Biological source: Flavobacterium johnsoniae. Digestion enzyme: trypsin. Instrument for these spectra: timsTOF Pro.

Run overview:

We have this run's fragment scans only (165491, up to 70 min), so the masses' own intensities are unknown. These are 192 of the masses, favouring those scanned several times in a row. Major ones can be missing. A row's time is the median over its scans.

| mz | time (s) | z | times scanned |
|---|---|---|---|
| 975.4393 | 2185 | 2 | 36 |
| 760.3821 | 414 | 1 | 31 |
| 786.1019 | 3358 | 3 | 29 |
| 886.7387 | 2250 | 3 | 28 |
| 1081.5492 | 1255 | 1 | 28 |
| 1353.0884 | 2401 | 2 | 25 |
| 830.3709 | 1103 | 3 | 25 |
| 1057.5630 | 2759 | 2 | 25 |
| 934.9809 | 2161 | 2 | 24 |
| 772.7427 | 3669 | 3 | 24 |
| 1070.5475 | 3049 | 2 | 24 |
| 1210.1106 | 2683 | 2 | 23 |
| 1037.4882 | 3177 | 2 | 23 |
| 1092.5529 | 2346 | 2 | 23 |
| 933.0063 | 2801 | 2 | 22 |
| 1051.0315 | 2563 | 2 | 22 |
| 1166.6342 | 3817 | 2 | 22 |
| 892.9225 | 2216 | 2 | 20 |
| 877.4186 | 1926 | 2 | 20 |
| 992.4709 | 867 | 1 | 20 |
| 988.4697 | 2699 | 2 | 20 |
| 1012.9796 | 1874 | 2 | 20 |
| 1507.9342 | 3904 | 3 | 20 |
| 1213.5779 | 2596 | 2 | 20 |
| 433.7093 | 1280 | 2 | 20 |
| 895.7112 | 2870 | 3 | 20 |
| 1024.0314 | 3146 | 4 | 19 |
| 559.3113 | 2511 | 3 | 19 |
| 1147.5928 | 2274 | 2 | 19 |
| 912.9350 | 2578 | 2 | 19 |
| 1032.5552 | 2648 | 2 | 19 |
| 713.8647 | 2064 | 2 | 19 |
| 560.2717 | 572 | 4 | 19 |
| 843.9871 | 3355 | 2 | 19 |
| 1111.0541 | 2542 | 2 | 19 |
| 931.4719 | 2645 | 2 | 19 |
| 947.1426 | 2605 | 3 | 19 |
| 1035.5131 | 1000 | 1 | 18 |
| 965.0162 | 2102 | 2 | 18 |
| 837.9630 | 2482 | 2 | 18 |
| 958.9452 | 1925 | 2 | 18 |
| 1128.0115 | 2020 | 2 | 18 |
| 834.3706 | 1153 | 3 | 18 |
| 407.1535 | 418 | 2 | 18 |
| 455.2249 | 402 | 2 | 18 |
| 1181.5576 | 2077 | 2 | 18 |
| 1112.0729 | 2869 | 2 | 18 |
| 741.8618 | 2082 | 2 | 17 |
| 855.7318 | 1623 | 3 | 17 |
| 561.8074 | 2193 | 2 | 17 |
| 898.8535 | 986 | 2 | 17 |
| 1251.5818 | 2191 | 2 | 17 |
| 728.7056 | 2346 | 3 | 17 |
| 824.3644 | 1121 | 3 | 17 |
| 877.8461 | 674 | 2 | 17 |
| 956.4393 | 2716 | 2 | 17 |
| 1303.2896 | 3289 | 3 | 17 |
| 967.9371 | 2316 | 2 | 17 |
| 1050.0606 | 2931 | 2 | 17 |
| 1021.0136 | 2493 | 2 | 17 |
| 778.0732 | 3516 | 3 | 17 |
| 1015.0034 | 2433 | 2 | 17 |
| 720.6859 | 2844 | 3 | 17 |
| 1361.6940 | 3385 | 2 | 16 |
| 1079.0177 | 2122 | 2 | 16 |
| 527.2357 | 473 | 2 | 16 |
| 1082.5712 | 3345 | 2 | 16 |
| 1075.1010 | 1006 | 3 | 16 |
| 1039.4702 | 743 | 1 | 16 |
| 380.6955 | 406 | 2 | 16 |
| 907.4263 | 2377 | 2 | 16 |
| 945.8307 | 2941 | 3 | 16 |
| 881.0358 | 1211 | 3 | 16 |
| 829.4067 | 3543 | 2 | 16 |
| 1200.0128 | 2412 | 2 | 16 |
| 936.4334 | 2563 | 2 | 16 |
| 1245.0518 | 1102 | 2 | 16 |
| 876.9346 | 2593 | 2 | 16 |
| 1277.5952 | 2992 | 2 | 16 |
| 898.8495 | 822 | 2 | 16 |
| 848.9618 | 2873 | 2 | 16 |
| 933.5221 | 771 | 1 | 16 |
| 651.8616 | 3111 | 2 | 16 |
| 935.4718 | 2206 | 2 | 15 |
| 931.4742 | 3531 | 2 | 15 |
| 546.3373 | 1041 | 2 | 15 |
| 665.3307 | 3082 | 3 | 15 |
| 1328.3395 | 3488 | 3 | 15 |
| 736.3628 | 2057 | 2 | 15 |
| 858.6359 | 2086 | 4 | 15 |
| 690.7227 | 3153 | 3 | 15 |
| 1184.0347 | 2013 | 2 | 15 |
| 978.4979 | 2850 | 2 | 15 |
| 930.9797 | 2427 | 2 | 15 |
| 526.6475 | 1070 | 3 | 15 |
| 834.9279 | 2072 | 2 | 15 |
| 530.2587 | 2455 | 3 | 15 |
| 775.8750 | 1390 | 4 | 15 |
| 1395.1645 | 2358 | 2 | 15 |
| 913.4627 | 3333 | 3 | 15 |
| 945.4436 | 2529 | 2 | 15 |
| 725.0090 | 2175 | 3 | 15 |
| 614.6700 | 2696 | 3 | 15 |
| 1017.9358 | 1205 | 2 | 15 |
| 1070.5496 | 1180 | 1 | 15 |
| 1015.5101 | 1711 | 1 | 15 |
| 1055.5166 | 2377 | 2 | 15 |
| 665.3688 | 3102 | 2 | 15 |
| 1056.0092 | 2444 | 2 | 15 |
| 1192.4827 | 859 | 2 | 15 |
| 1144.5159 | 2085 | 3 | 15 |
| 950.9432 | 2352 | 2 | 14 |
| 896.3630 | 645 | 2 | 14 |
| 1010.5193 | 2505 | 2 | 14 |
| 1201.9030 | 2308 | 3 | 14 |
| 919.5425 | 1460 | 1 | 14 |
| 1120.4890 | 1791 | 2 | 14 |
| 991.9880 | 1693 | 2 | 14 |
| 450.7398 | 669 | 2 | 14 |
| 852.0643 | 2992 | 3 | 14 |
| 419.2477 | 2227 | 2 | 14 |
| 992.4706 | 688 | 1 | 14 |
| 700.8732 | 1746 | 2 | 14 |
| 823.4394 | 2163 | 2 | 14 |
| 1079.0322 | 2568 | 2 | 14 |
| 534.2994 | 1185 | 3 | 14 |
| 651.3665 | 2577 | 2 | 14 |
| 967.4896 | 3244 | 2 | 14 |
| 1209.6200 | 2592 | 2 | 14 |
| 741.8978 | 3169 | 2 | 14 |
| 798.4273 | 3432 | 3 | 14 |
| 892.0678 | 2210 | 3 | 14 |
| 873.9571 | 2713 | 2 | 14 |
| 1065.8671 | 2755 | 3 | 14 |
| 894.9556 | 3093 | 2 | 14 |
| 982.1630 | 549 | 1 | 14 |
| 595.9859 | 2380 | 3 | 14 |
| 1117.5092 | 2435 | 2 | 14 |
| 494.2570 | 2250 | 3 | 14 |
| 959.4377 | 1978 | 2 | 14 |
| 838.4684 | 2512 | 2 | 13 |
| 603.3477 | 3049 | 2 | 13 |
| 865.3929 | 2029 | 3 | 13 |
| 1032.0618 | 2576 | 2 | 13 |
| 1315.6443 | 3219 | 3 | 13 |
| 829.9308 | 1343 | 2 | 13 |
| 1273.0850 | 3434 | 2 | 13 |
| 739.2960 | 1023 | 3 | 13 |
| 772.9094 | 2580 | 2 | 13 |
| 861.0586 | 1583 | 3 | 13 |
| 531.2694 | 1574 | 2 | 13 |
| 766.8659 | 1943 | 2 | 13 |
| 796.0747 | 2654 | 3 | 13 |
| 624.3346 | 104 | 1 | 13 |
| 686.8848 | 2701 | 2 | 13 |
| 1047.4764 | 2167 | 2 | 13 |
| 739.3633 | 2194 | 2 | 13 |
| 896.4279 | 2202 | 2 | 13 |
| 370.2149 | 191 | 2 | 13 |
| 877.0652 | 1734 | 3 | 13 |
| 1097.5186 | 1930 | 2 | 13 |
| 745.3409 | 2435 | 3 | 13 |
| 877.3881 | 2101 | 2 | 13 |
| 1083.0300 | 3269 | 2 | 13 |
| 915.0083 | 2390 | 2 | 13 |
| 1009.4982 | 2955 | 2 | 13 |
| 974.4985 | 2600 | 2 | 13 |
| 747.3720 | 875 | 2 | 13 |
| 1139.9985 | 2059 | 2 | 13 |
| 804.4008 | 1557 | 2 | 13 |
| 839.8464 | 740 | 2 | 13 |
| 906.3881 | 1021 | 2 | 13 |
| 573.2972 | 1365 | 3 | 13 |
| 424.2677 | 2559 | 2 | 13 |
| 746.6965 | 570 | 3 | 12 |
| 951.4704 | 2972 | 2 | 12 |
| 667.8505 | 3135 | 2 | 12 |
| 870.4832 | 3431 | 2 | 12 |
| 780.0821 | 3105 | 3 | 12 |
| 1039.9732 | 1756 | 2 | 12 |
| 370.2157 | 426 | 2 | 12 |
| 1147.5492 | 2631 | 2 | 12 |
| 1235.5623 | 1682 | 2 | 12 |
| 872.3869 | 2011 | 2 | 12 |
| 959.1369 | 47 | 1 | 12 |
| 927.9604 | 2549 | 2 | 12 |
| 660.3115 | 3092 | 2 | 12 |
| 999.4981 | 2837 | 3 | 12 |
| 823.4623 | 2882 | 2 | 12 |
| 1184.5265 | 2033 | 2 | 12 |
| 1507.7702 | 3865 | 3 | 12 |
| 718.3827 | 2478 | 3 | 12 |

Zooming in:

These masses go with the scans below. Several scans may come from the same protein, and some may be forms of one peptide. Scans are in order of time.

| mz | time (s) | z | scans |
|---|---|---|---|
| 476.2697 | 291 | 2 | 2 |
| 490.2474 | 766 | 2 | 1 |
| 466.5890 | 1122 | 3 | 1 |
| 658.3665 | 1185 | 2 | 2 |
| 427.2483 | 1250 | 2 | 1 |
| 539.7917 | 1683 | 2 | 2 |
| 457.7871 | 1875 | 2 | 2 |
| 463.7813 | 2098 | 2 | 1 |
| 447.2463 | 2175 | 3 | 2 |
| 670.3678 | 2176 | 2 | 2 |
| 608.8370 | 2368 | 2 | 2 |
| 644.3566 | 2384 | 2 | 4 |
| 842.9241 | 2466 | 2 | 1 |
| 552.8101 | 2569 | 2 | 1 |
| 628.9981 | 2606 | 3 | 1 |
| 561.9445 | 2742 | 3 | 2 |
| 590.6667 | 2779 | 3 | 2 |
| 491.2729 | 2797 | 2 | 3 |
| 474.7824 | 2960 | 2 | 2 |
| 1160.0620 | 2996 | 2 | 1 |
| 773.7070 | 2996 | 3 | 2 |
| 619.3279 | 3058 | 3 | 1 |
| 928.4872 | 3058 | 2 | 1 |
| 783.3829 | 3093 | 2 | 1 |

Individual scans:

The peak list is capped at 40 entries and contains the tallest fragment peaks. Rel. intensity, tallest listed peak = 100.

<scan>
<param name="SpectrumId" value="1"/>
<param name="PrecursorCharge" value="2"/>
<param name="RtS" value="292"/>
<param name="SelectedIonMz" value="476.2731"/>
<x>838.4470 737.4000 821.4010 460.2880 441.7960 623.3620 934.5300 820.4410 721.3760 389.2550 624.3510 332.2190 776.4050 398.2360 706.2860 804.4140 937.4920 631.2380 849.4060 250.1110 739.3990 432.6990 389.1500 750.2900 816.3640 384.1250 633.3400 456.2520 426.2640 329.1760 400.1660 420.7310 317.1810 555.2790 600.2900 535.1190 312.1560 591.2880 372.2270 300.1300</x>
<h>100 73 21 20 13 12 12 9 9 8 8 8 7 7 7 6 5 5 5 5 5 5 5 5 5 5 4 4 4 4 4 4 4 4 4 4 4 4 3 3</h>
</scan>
Labelled peaks: 389.2550 (y4), 460.2880 (y5), 623.3620 (y6), 737.4000 (y7), 838.4470 (y8), 329.1760 (b3), 372.2270 (y4-NH3), 820.4410 (y8-H2O), 821.4010 (y8-NH3), 312.1560 (b3-NH3)
Peptide: ITNYAGGKK
How sure: 0.90
Could also be: none in contention
Protein: Response regulator receiver domain-containing protein (SAMN05444388_11078, A0A1M5SPD1)

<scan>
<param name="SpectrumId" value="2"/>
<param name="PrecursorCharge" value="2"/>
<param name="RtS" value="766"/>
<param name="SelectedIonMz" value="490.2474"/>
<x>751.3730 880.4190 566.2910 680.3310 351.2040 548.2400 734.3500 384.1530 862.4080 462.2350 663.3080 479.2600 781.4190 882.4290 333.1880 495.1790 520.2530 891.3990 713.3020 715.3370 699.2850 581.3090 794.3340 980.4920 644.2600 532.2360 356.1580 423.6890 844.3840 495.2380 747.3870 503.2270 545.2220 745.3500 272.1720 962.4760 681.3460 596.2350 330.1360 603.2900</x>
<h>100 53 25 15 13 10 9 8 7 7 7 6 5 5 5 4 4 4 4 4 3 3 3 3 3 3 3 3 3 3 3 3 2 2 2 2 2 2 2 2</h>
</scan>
Labelled peaks: 351.2040 (y3), 479.2600 (y4), 566.2910 (y5), 680.3310 (y6), 751.3730 (y7), 880.4190 (y8), 462.2350 (y4-NH3), 663.3080 (y6-NH3), 734.3500 (y7-NH3), 862.4080 (y8-H2O)
Peptide: VEANSQFGK
How sure: 0.99
Could also be: none in contention
Protein: Response regulator receiver domain-containing protein (SAMN05444388_11078, A0A1M5SPD1)

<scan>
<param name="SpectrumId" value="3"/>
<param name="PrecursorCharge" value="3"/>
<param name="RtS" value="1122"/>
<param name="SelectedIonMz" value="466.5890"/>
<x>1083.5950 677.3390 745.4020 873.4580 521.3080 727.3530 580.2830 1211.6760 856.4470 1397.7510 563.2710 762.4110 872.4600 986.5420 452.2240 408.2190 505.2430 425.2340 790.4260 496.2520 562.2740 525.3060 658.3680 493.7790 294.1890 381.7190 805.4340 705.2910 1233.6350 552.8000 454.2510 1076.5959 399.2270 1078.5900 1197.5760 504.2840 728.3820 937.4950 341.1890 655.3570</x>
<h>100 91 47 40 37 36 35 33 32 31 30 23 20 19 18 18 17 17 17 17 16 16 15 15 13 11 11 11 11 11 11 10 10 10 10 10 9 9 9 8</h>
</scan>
Labelled peaks: 521.3080 (y4), 658.3680 (y5), 745.4020 (y6), 873.4580 (y7), 986.5420 (y8), 493.7790 (y8++), 1083.5950 (y9), 525.3060 (b5), 496.2520 (b9++), 552.8000 (b10++), 504.2840 (y4-NH3), 728.3820 (y6-NH3), 655.3570 (y11-NH3++), 1233.6350 (b11-H2O), 1397.7510 (precursor), 452.2240 (internal SHNL), 677.3390 (internal PIQSHN)
Peptide: ADKPIQSHNLFK
How sure: 0.99
Could also be: none in contention
Protein: Response regulator receiver domain-containing protein (SAMN05444388_11078, A0A1M5SPD1)

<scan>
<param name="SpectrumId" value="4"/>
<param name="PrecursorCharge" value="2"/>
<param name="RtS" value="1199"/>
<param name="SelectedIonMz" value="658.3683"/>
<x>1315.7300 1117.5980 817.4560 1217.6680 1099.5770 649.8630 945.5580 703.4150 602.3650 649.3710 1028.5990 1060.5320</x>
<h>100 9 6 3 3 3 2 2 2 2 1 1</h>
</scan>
Labelled peaks: 602.3650 (y5), 703.4150 (y6), 817.4560 (y7), 945.5580 (y8), 1117.5980 (y10), 1099.5770 (y10-H2O), 649.3710 (precursor-H2O++), 649.8630 (precursor-NH3++)
Peptide: VVGDKNTSLNLR
How sure: 0.90
Could also be: none in contention
Protein: Response regulator receiver domain-containing protein (SAMN05444388_11078, A0A1M5SPD1)

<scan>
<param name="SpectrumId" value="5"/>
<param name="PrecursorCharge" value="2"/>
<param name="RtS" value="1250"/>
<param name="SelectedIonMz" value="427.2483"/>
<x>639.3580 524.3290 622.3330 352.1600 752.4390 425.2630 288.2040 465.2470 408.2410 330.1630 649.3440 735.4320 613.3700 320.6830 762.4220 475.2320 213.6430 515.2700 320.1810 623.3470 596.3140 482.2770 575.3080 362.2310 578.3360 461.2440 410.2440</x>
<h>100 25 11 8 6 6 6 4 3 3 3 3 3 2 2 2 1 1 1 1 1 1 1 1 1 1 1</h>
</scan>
Labelled peaks: 288.2040 (y2), 425.2630 (y3), 524.3290 (y4), 639.3580 (y5), 320.1810 (y5++), 752.4390 (y6), 330.1630 (b3), 408.2410 (y3-NH3), 622.3330 (y5-NH3), 352.1600 (internal DVH), 465.2470 (internal IDVH)
Peptide: TIDVHIR
How sure: 0.99
Could also be: none in contention
Protein: Phosphate regulon transcriptional regulatory protein PhoB (SAMN05444388_11166, A0A1M5TCE9)

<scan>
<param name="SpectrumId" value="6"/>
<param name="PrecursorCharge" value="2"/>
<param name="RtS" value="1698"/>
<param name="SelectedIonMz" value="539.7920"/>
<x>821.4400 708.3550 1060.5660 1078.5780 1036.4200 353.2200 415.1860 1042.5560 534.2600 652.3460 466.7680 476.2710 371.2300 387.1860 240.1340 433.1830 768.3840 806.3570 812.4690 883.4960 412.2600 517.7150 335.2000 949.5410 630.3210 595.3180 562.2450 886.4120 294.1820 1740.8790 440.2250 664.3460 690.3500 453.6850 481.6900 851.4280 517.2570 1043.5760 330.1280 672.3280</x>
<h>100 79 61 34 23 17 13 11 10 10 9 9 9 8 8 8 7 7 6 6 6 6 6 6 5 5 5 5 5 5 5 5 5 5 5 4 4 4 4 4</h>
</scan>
Labelled peaks: 294.1820 (y2), 708.3550 (y6), 821.4400 (y7), 949.5410 (y8), 371.2300 (b3), 672.3280 (b6), 690.3500 (y6-H2O), 240.1340 (b2-H2O), 353.2200 (b3-H2O), 768.3840 (b7-NH3), 1078.5780 (precursor), 415.1860 (internal IGED)
Peptide: EKIGEDLFK
How sure: 0.99
Could also be: none in contention
Protein: Phosphate regulon transcriptional regulatory protein PhoB (SAMN05444388_11166, A0A1M5TCE9)

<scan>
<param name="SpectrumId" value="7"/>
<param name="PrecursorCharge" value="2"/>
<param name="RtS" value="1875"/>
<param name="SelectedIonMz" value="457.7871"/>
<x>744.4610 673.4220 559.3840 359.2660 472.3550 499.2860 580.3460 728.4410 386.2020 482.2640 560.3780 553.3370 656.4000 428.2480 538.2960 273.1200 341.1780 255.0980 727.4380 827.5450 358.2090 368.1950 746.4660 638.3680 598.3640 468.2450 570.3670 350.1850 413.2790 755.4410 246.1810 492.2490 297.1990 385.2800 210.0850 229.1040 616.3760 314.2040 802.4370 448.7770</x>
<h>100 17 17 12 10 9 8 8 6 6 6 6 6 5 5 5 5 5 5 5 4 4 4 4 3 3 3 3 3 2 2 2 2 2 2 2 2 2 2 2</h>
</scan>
Labelled peaks: 246.1810 (y2), 359.2660 (y3), 472.3550 (y4), 559.3840 (y5), 673.4220 (y6), 744.4610 (y7), 656.4000 (y6-NH3), 727.4380 (y7-NH3), 538.2960 (b6-H2O), 448.7770 (precursor-H2O++), 273.1200 (internal ANS), 386.2020 (internal IANS), 413.2790 (internal SILV), 428.2480 (internal NSIL)
Peptide: GIANSILVK
How sure: 0.99
Could also be: none in contention
Protein: Enolase (eno, A5FN12)

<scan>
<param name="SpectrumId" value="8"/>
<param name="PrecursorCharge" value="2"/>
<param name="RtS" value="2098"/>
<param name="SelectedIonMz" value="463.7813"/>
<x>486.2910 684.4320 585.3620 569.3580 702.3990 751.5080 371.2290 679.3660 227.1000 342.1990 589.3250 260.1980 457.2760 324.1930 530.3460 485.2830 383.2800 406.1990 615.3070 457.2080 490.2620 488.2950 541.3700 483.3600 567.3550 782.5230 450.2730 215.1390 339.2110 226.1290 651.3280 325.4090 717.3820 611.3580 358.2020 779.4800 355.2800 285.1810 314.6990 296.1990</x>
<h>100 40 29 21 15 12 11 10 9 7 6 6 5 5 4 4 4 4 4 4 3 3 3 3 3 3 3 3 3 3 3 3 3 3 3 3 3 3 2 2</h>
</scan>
Labelled peaks: 260.1980 (y2), 486.2910 (y4), 585.3620 (y5), 684.4320 (y6), 342.1990 (b3), 371.2290 (y3-H2O), 567.3550 (y5-H2O), 324.1930 (b3-H2O), 215.1390 (a2), 296.1990 (internal VVP)
Peptide: ELVVPEIK
How sure: 0.98
Could also be: none in contention
Protein: Response regulator receiver domain-containing protein (SAMN05444388_11078, A0A1M5SPD1)

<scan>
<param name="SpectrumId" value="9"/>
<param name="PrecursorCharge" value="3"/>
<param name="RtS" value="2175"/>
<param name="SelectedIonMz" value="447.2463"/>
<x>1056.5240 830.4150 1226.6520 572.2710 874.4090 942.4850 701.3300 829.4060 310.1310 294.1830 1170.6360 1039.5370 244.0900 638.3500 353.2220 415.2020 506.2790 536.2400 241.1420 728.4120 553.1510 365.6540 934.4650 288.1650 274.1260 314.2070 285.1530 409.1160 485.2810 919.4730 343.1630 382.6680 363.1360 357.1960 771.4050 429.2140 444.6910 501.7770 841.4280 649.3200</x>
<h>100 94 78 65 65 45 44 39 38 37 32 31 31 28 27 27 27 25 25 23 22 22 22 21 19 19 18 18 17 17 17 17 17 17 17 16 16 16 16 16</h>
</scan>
Labelled peaks: 294.1830 (y2), 572.2710 (y4), 829.4060 (y6), 415.2020 (y6++), 942.4850 (y7), 1056.5240 (y8), 1226.6520 (y10), 285.1530 (internal GLN)
Peptide: LGLNIKEDYFK
How sure: 0.99
Could also be: none in contention
Protein: Response regulator receiver domain-containing protein (SAMN05444388_11078, A0A1M5SPD1)

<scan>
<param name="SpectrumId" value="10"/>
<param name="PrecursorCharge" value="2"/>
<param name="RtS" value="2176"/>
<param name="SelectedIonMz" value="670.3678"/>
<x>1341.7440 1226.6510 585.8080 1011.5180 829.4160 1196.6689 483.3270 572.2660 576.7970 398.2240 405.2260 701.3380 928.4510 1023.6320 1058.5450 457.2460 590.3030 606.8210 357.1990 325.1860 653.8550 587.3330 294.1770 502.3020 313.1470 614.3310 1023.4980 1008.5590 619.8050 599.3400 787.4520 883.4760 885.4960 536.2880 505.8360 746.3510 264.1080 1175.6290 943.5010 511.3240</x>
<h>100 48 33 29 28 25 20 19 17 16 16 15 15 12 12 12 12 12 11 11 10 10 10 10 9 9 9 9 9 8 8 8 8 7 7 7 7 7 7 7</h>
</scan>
Same neutral mass as scan 9, in a different charge state and at about the same time. Recurring here: that scan's y2, y4, y6 and y10.
Labelled peaks: 294.1770 (y2), 457.2460 (y3), 572.2660 (y4), 829.4160 (y6), 1226.6510 (y10), 511.3240 (b5), 883.4760 (b8), 576.7970 (y9-NH3++), 1175.6290 (b10-H2O), 483.3270 (a5)
Peptide: LGLNIKEDYFK
How sure: 0.99
Could also be: none in contention
Protein: Response regulator receiver domain-containing protein (SAMN05444388_11078, A0A1M5SPD1)

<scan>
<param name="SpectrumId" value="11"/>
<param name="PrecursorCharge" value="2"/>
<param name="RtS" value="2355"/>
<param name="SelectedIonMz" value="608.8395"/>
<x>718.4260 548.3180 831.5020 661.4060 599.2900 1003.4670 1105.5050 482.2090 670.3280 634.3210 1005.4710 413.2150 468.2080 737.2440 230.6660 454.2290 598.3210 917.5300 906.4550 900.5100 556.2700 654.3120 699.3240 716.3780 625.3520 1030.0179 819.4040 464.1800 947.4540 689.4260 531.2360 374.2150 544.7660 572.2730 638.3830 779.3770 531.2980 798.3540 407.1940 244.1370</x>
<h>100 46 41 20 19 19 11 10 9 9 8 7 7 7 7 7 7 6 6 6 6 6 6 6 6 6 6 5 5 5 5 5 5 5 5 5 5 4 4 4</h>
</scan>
Labelled peaks: 548.3180 (y4), 661.4060 (y5), 718.4260 (y6), 831.5020 (y7), 556.2700 (b6), 531.2980 (y4-NH3)
Peptide: AANELGLPLYR
How sure: 0.90
Could also be: none in contention
Protein: Enolase (eno, A5FN12)

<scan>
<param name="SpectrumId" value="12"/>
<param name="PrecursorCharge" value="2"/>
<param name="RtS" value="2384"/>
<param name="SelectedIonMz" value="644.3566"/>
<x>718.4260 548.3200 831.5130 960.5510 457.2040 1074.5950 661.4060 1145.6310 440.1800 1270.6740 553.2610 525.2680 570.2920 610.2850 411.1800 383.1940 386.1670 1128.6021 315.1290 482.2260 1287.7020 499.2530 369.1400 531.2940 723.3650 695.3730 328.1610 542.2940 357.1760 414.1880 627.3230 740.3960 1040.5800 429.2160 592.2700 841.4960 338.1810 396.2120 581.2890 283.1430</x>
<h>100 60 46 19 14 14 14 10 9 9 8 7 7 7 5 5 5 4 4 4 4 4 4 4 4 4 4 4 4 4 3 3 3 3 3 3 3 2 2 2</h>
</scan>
Compared with scan 11, the neutral mass is about 71.03 Da heavier. Shared peaks include that scan's y4, y5, y6 and y7.
Labelled peaks: 338.1810 (y2), 548.3200 (y4), 661.4060 (y5), 718.4260 (y6), 831.5130 (y7), 960.5510 (y8), 1074.5950 (y9), 1145.6310 (y10), 328.1610 (b4), 457.2040 (b5), 570.2920 (b6), 740.3960 (b8), 531.2940 (y4-NH3), 1128.6021 (y10-NH3), 440.1800 (b5-NH3), 553.2610 (b6-NH3), 610.2850 (b7-NH3), 723.3650 (b8-NH3), 542.2940 (a6), 1287.7020 (precursor), 315.1290 (internal ANE), 357.1760 (internal NEL), 386.1670 (internal AANE)
Peptide: AAANELGLPLYR
How sure: 0.99
Could also be: none in contention
Protein: Enolase (eno, A5FN12)

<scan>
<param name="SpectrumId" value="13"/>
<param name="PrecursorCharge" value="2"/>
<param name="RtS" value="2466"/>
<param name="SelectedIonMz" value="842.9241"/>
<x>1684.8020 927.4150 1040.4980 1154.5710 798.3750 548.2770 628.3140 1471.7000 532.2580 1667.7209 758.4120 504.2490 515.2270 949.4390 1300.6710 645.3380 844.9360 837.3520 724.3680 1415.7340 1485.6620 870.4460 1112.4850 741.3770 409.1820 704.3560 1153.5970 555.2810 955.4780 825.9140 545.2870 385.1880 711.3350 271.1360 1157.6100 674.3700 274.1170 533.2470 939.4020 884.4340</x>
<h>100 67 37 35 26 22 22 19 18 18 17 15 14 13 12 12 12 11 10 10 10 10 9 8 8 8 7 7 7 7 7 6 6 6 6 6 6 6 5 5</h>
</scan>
Labelled peaks: 548.2770 (y5), 711.3350 (y6), 798.3750 (y7), 927.4150 (y8), 1040.4980 (y9), 1153.5970 (y10), 1300.6710 (y11), 1471.7000 (y13), 271.1360 (b3), 385.1880 (b4), 532.2580 (b5), 645.3380 (b6), 758.4120 (b7), 515.2270 (b5-NH3), 628.3140 (b6-NH3), 870.4460 (b8-NH3)
Peptide: NVGNFLIESYASNTR
How sure: 0.99
Could also be: none in contention
Protein: Nucleotidyltransferase (BKM63_13350, A0A1J7C728)

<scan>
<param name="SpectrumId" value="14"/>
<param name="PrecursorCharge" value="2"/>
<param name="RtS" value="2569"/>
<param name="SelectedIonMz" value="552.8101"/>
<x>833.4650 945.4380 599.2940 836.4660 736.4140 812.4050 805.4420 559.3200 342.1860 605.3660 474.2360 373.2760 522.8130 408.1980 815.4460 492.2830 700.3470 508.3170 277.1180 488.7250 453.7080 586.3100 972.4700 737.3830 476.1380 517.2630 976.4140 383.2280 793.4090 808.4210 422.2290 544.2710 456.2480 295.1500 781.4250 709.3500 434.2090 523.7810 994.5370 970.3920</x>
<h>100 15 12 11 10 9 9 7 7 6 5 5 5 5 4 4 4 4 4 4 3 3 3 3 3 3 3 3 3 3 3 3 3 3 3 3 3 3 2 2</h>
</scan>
Labelled peaks: 492.2830 (y4), 605.3660 (y5), 736.4140 (y6), 833.4650 (y7), 815.4460 (y7-H2O), 342.1860 (internal IPM), 586.3100 (internal PMIMI)
Peptide: SAIPMIMITK
How sure: 0.90
Could also be: none in contention
Protein: Response regulator receiver domain-containing protein (SAMN05444388_11078, A0A1M5SPD1)

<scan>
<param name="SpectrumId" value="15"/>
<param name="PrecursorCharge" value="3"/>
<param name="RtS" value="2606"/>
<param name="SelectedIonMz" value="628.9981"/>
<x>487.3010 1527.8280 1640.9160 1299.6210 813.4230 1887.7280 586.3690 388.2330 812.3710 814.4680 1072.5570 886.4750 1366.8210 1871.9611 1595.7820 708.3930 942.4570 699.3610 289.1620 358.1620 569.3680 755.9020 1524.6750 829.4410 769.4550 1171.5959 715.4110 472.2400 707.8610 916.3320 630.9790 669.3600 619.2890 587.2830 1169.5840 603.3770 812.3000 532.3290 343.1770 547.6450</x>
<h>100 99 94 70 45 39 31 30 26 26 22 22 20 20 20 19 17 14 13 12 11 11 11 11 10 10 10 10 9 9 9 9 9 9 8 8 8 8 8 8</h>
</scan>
Labelled peaks: 289.1620 (y3), 388.2330 (y4), 487.3010 (y5), 586.3690 (y6), 715.4110 (y7), 886.4750 (y9), 1072.5570 (y10), 1527.8280 (y14), 1640.9160 (y15), 547.6450 (y15+++), 358.1620 (b3), 1299.6210 (b11), 699.3610 (y13-NH3++), 755.9020 (y14-NH3++), 343.1770 (internal VWG)
Peptide: DEILDKVWGNEVVVGGR
How sure: 0.99
Could also be: none in contention
Protein: Phosphate regulon transcriptional regulatory protein PhoB (SAMN05444388_11166, A0A1M5TCE9)

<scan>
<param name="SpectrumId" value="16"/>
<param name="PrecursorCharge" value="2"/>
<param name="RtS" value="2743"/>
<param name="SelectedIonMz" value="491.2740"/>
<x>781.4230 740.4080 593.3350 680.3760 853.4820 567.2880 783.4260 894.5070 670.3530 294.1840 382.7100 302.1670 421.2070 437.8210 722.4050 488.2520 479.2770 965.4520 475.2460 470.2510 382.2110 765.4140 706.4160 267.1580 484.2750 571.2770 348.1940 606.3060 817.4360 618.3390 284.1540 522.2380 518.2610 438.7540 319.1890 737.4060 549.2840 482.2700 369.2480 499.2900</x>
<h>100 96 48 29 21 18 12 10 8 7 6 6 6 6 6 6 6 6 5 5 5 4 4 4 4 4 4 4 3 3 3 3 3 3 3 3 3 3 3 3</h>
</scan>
Labelled peaks: 294.1840 (y2), 567.2880 (y4), 284.1540 (y4++), 680.3760 (y5), 781.4230 (y6), 894.5070 (y7), 302.1670 (b3), 549.2840 (y4-H2O), 382.2110 (y6-H2O++), 382.7100 (y6-NH3++), 438.7540 (y7-H2O++), 484.2750 (b5-H2O), 670.3530 (b6-H2O), 817.4360 (b7-H2O), 482.2700 (precursor-H2O++), 488.2520 (internal TLSW)
Peptide: SLTLSWFK
How sure: 0.99
Could also be: none in contention
Protein: Response regulator receiver domain-containing protein (SAMN05444388_11078, A0A1M5SPD1)

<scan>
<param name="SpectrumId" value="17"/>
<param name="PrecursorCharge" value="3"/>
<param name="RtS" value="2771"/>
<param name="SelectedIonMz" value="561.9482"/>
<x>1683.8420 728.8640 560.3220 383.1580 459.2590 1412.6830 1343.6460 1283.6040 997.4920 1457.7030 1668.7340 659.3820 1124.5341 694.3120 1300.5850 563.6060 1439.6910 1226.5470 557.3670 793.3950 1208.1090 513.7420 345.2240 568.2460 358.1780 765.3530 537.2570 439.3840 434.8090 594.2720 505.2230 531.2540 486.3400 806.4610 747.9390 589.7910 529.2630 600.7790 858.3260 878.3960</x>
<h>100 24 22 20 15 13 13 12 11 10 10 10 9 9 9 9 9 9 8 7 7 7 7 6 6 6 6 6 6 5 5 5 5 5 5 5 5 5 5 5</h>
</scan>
Labelled peaks: 345.2240 (y3), 459.2590 (y4), 560.3220 (y5), 659.3820 (y6), 806.4610 (y7), 594.2720 (y10++), 1343.6460 (y12), 728.8640 (y13++), 878.3960 (b8), 1124.5341 (b10), 1226.5470 (y11-H2O), 1439.6910 (y13-NH3), 1683.8420 (precursor)
Peptide: VQLVGDDLFVTNVAR and a calcium ion in place of two protons (+37.947 Da), position not fixed by the fragments
How sure: 0.90
Could also be: none in contention
Protein: Enolase (eno, A5FN12)

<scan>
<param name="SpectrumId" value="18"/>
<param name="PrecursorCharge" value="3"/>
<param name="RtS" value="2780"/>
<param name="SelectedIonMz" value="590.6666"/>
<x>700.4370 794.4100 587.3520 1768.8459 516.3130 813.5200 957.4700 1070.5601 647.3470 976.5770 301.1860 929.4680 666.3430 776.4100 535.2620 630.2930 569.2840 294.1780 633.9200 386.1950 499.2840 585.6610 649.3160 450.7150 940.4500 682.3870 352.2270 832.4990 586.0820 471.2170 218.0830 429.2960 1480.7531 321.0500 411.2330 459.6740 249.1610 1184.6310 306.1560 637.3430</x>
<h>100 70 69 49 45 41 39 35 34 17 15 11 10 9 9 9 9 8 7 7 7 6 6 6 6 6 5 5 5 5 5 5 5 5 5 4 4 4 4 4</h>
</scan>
Labelled peaks: 301.1860 (y3), 516.3130 (y5), 587.3520 (y6), 294.1780 (y6++), 700.4370 (y7), 813.5200 (y8), 976.5770 (y9), 647.3470 (b5), 794.4100 (b6), 957.4700 (b7), 1070.5601 (b8), 499.2840 (y5-NH3), 776.4100 (b6-H2O), 940.4500 (b7-NH3)
Peptide: KEFELFYLLASKPGK
How sure: 0.99
Could also be: none in contention
Protein: Phosphate regulon transcriptional regulatory protein PhoB (SAMN05444388_11166, A0A1M5TCE9)

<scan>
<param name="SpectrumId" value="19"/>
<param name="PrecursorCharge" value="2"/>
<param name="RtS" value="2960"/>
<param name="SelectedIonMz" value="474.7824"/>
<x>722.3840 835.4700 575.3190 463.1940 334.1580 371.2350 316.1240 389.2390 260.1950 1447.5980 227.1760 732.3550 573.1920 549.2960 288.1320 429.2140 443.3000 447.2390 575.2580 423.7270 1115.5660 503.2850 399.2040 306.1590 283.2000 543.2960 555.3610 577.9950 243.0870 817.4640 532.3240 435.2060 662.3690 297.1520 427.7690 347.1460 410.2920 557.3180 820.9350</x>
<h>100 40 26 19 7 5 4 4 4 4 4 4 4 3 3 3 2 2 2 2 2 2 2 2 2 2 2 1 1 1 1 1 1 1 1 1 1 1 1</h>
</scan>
Labelled peaks: 260.1950 (y2), 389.2390 (y3), 575.3190 (y4), 722.3840 (y5), 835.4700 (y6), 227.1760 (b2), 371.2350 (y3-H2O), 817.4640 (y6-H2O), 429.2140 (internal WEL), 447.2390 (internal LFW), 463.1940 (internal FWE)
Peptide: LLFWELK
How sure: 0.99
Could also be: none in contention
Protein: Response regulator receiver domain-containing protein (SAMN05444388_11078, A0A1M5SPD1)

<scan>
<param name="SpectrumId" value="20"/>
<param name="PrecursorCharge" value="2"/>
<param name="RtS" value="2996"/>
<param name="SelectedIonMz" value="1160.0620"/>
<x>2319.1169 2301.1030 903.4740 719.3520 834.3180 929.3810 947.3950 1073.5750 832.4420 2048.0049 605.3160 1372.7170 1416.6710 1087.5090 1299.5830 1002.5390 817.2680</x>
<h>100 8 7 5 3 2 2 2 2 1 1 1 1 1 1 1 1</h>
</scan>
Labelled peaks: 605.3160 (y5), 719.3520 (y6), 832.4420 (y7), 903.4740 (y8), 1002.5390 (y9), 1073.5750 (y10), 1372.7170 (y13), 834.3180 (b8), 947.3950 (b9), 1416.6710 (b14), 929.3810 (b9-H2O), 1299.5830 (b13-H2O), 2319.1169 (precursor)
Peptide: SGETEDNTIADLAVALNC(+57.02)GQIK
How sure: 0.90
Could also be: none in contention
Protein: Enolase (eno, A5FN12)

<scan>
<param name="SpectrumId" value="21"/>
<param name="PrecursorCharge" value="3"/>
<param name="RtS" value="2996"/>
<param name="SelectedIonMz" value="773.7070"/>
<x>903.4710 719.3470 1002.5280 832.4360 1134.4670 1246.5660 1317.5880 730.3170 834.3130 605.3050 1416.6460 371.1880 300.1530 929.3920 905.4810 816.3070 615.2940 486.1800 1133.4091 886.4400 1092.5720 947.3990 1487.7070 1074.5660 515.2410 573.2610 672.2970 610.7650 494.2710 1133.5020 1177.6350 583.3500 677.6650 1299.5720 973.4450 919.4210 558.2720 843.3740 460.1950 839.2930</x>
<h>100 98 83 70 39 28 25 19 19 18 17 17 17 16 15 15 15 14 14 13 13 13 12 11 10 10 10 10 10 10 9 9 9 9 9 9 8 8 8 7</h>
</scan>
The same neutral mass as scan 20, in a different charge state and at about the same time. Recurring here: scan 20's b8, b9, b14, y5, y6, y7, y8 and y9.
Labelled peaks: 605.3050 (y5), 719.3470 (y6), 832.4360 (y7), 903.4710 (y8), 1002.5280 (y9), 834.3130 (b8), 947.3990 (b9), 1246.5660 (b12), 1317.5880 (b13), 1416.6460 (b14), 1487.7070 (b15), 886.4400 (y8-NH3), 486.1800 (b5-H2O), 816.3070 (b8-H2O), 929.3920 (b9-H2O), 1299.5720 (b13-H2O)
Peptide: SGETEDNTIADLAVALNC(+57.02)GQIK
How sure: 0.90
Could also be: none in contention
Protein: Enolase (eno, A5FN12)

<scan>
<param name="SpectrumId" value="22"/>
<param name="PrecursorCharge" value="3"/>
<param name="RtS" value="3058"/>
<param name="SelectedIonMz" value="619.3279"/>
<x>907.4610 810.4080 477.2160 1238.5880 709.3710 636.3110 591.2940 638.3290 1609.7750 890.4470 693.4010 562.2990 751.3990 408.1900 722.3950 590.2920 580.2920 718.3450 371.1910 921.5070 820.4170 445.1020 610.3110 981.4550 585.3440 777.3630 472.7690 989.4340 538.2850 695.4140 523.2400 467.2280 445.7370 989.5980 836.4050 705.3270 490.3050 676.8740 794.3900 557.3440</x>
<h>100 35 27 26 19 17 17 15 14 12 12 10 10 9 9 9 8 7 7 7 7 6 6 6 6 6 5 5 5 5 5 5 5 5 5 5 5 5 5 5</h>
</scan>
Labelled peaks: 638.3290 (y5), 709.3710 (y6), 810.4080 (y7), 907.4610 (y8), 636.3110 (b5), 836.4050 (b7), 890.4470 (y8-NH3), 705.3270 (b6-H2O), 371.1910 (internal PTAT), 408.1900 (internal PYF)
Peptide: EVPYFSILPTATQYAR
How sure: 0.90
Could also be: none in contention
Protein: Response regulator receiver domain-containing protein (SAMN05444388_11078, A0A1M5SPD1)

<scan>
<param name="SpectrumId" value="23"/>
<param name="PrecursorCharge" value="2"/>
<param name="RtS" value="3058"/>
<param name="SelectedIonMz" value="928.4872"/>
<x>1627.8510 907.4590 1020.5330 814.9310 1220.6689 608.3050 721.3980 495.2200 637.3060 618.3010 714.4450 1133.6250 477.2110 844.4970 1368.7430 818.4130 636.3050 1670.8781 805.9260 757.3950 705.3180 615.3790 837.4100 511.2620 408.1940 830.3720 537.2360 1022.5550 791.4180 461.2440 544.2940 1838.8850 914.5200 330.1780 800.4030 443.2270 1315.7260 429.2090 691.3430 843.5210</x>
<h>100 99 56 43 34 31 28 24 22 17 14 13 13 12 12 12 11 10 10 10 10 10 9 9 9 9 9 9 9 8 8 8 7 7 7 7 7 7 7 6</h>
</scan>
Labelled peaks: 907.4590 (y8), 1020.5330 (y9), 1133.6250 (y10), 1220.6689 (y11), 1627.8510 (y14), 636.3050 (b5), 691.3430 (y6-H2O), 757.3950 (y13-NH3++), 805.9260 (y14-NH3++), 618.3010 (b5-H2O), 705.3180 (b6-H2O), 818.4130 (b7-H2O), 608.3050 (a5), 408.1940 (internal PYF), 495.2200 (internal PYFS)
Peptide: EVPYFSILPTATQYAR
How sure: 0.90
Could also be: none in contention
Protein: Response regulator receiver domain-containing protein (SAMN05444388_11078, A0A1M5SPD1)

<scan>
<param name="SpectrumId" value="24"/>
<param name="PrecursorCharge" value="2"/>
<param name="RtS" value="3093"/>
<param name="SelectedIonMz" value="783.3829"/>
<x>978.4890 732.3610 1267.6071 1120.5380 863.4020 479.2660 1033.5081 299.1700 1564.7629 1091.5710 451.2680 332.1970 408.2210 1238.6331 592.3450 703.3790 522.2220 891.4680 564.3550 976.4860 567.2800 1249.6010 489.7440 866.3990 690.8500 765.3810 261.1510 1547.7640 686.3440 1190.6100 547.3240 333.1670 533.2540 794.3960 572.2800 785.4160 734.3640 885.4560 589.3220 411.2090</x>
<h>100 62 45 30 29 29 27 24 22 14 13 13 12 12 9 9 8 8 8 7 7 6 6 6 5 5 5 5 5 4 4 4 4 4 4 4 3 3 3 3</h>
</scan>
Labelled peaks: 522.2220 (y4), 732.3610 (y6), 863.4020 (y7), 976.4860 (y8), 1033.5081 (y9), 1120.5380 (y10), 1267.6071 (y11), 690.8500 (y12++), 299.1700 (b3), 703.3790 (b7), 1249.6010 (y11-H2O), 572.2800 (b6-H2O), 332.1970 (internal AIF)
Peptide: NAIFSGLMPLDMEK
How sure: 0.90
Could also be: none in contention
Protein: Response regulator receiver domain-containing protein (SAMN05444388_11078, A0A1M5SPD1)

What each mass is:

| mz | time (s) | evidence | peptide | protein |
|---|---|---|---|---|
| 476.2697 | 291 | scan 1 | ITNYAGGKK | Response regulator receiver domain-containing protein (A0A1M5SPD1) |
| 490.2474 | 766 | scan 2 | VEANSQFGK | Response regulator receiver domain-containing protein (A0A1M5SPD1) |
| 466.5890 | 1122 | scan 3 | ADKPIQSHNLFK | Response regulator receiver domain-containing protein (A0A1M5SPD1) |
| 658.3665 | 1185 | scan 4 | VVGDKNTSLNLR | Response regulator receiver domain-containing protein (A0A1M5SPD1) |
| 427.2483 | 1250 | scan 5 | TIDVHIR | Phosphate regulon transcriptional regulatory protein PhoB (A0A1M5TCE9) |
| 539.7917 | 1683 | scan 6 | EKIGEDLFK | Phosphate regulon transcriptional regulatory protein PhoB (A0A1M5TCE9) |
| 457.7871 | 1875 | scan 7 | GIANSILVK | eno |
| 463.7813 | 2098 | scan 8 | ELVVPEIK | Response regulator receiver domain-containing protein (A0A1M5SPD1) |
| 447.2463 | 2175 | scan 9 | LGLNIKEDYFK | Response regulator receiver domain-containing protein (A0A1M5SPD1) |
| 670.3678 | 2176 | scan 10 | LGLNIKEDYFK | Response regulator receiver domain-containing protein (A0A1M5SPD1) |
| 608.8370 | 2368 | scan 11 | AANELGLPLYR | eno |
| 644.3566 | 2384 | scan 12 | AAANELGLPLYR | eno |
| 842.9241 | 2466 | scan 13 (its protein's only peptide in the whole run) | NVGNFLIESYASNTR | Nucleotidyltransferase (A0A1J7C728) (rests on one peptide) |
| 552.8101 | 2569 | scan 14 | SAIPMIMITK | Response regulator receiver domain-containing protein (A0A1M5SPD1) |
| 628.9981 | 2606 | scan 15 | DEILDKVWGNEVVVGGR | Phosphate regulon transcriptional regulatory protein PhoB (A0A1M5TCE9) |
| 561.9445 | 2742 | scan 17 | VQLVGDDLFVTNVAR and a calcium ion in place of two protons (+37.947 Da), position not fixed by the fragments | eno |
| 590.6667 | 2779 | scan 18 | KEFELFYLLASKPGK | Phosphate regulon transcriptional regulatory protein PhoB (A0A1M5TCE9) |
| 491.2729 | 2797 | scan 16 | SLTLSWFK | Response regulator receiver domain-containing protein (A0A1M5SPD1) |
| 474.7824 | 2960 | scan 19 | LLFWELK | Response regulator receiver domain-containing protein (A0A1M5SPD1) |
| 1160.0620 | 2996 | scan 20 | SGETEDNTIADLAVALNC(+57.02)GQIK | eno |
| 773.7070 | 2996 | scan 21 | SGETEDNTIADLAVALNC(+57.02)GQIK | eno |
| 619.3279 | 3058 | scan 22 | EVPYFSILPTATQYAR | Response regulator receiver domain-containing protein (A0A1M5SPD1) |
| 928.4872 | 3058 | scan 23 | EVPYFSILPTATQYAR | Response regulator receiver domain-containing protein (A0A1M5SPD1) |
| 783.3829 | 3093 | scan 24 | NAIFSGLMPLDMEK | Response regulator receiver domain-containing protein (A0A1M5SPD1) |

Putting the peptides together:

- Scans 1, 2, 3, 4, 8, 9, 10, 14, 16, 19, 22, 23 and 24: 11 peptides of Response regulator receiver domain-containing protein (SAMN05444388_11078, A0A1M5SPD1). These scans cover residues 74-83, 160-166, 184-192, 206-225, 260-289, 319-338, 384-391 and 426-437 of its 517 residues.
- Scans 5, 6, 15 and 18: 4 peptides of Phosphate regulon transcriptional regulatory protein PhoB (SAMN05444388_11166, A0A1M5TCE9). These scans cover residues 165-179, 184-207 and 211-219 of its 230 residues.
- Scans 7, 11, 12, 17, 20 and 21: 5 peptides of Enolase (eno, A5FN12). These scans cover residues 120-131, 311-325, 333-341 and 371-392 of its 430 residues.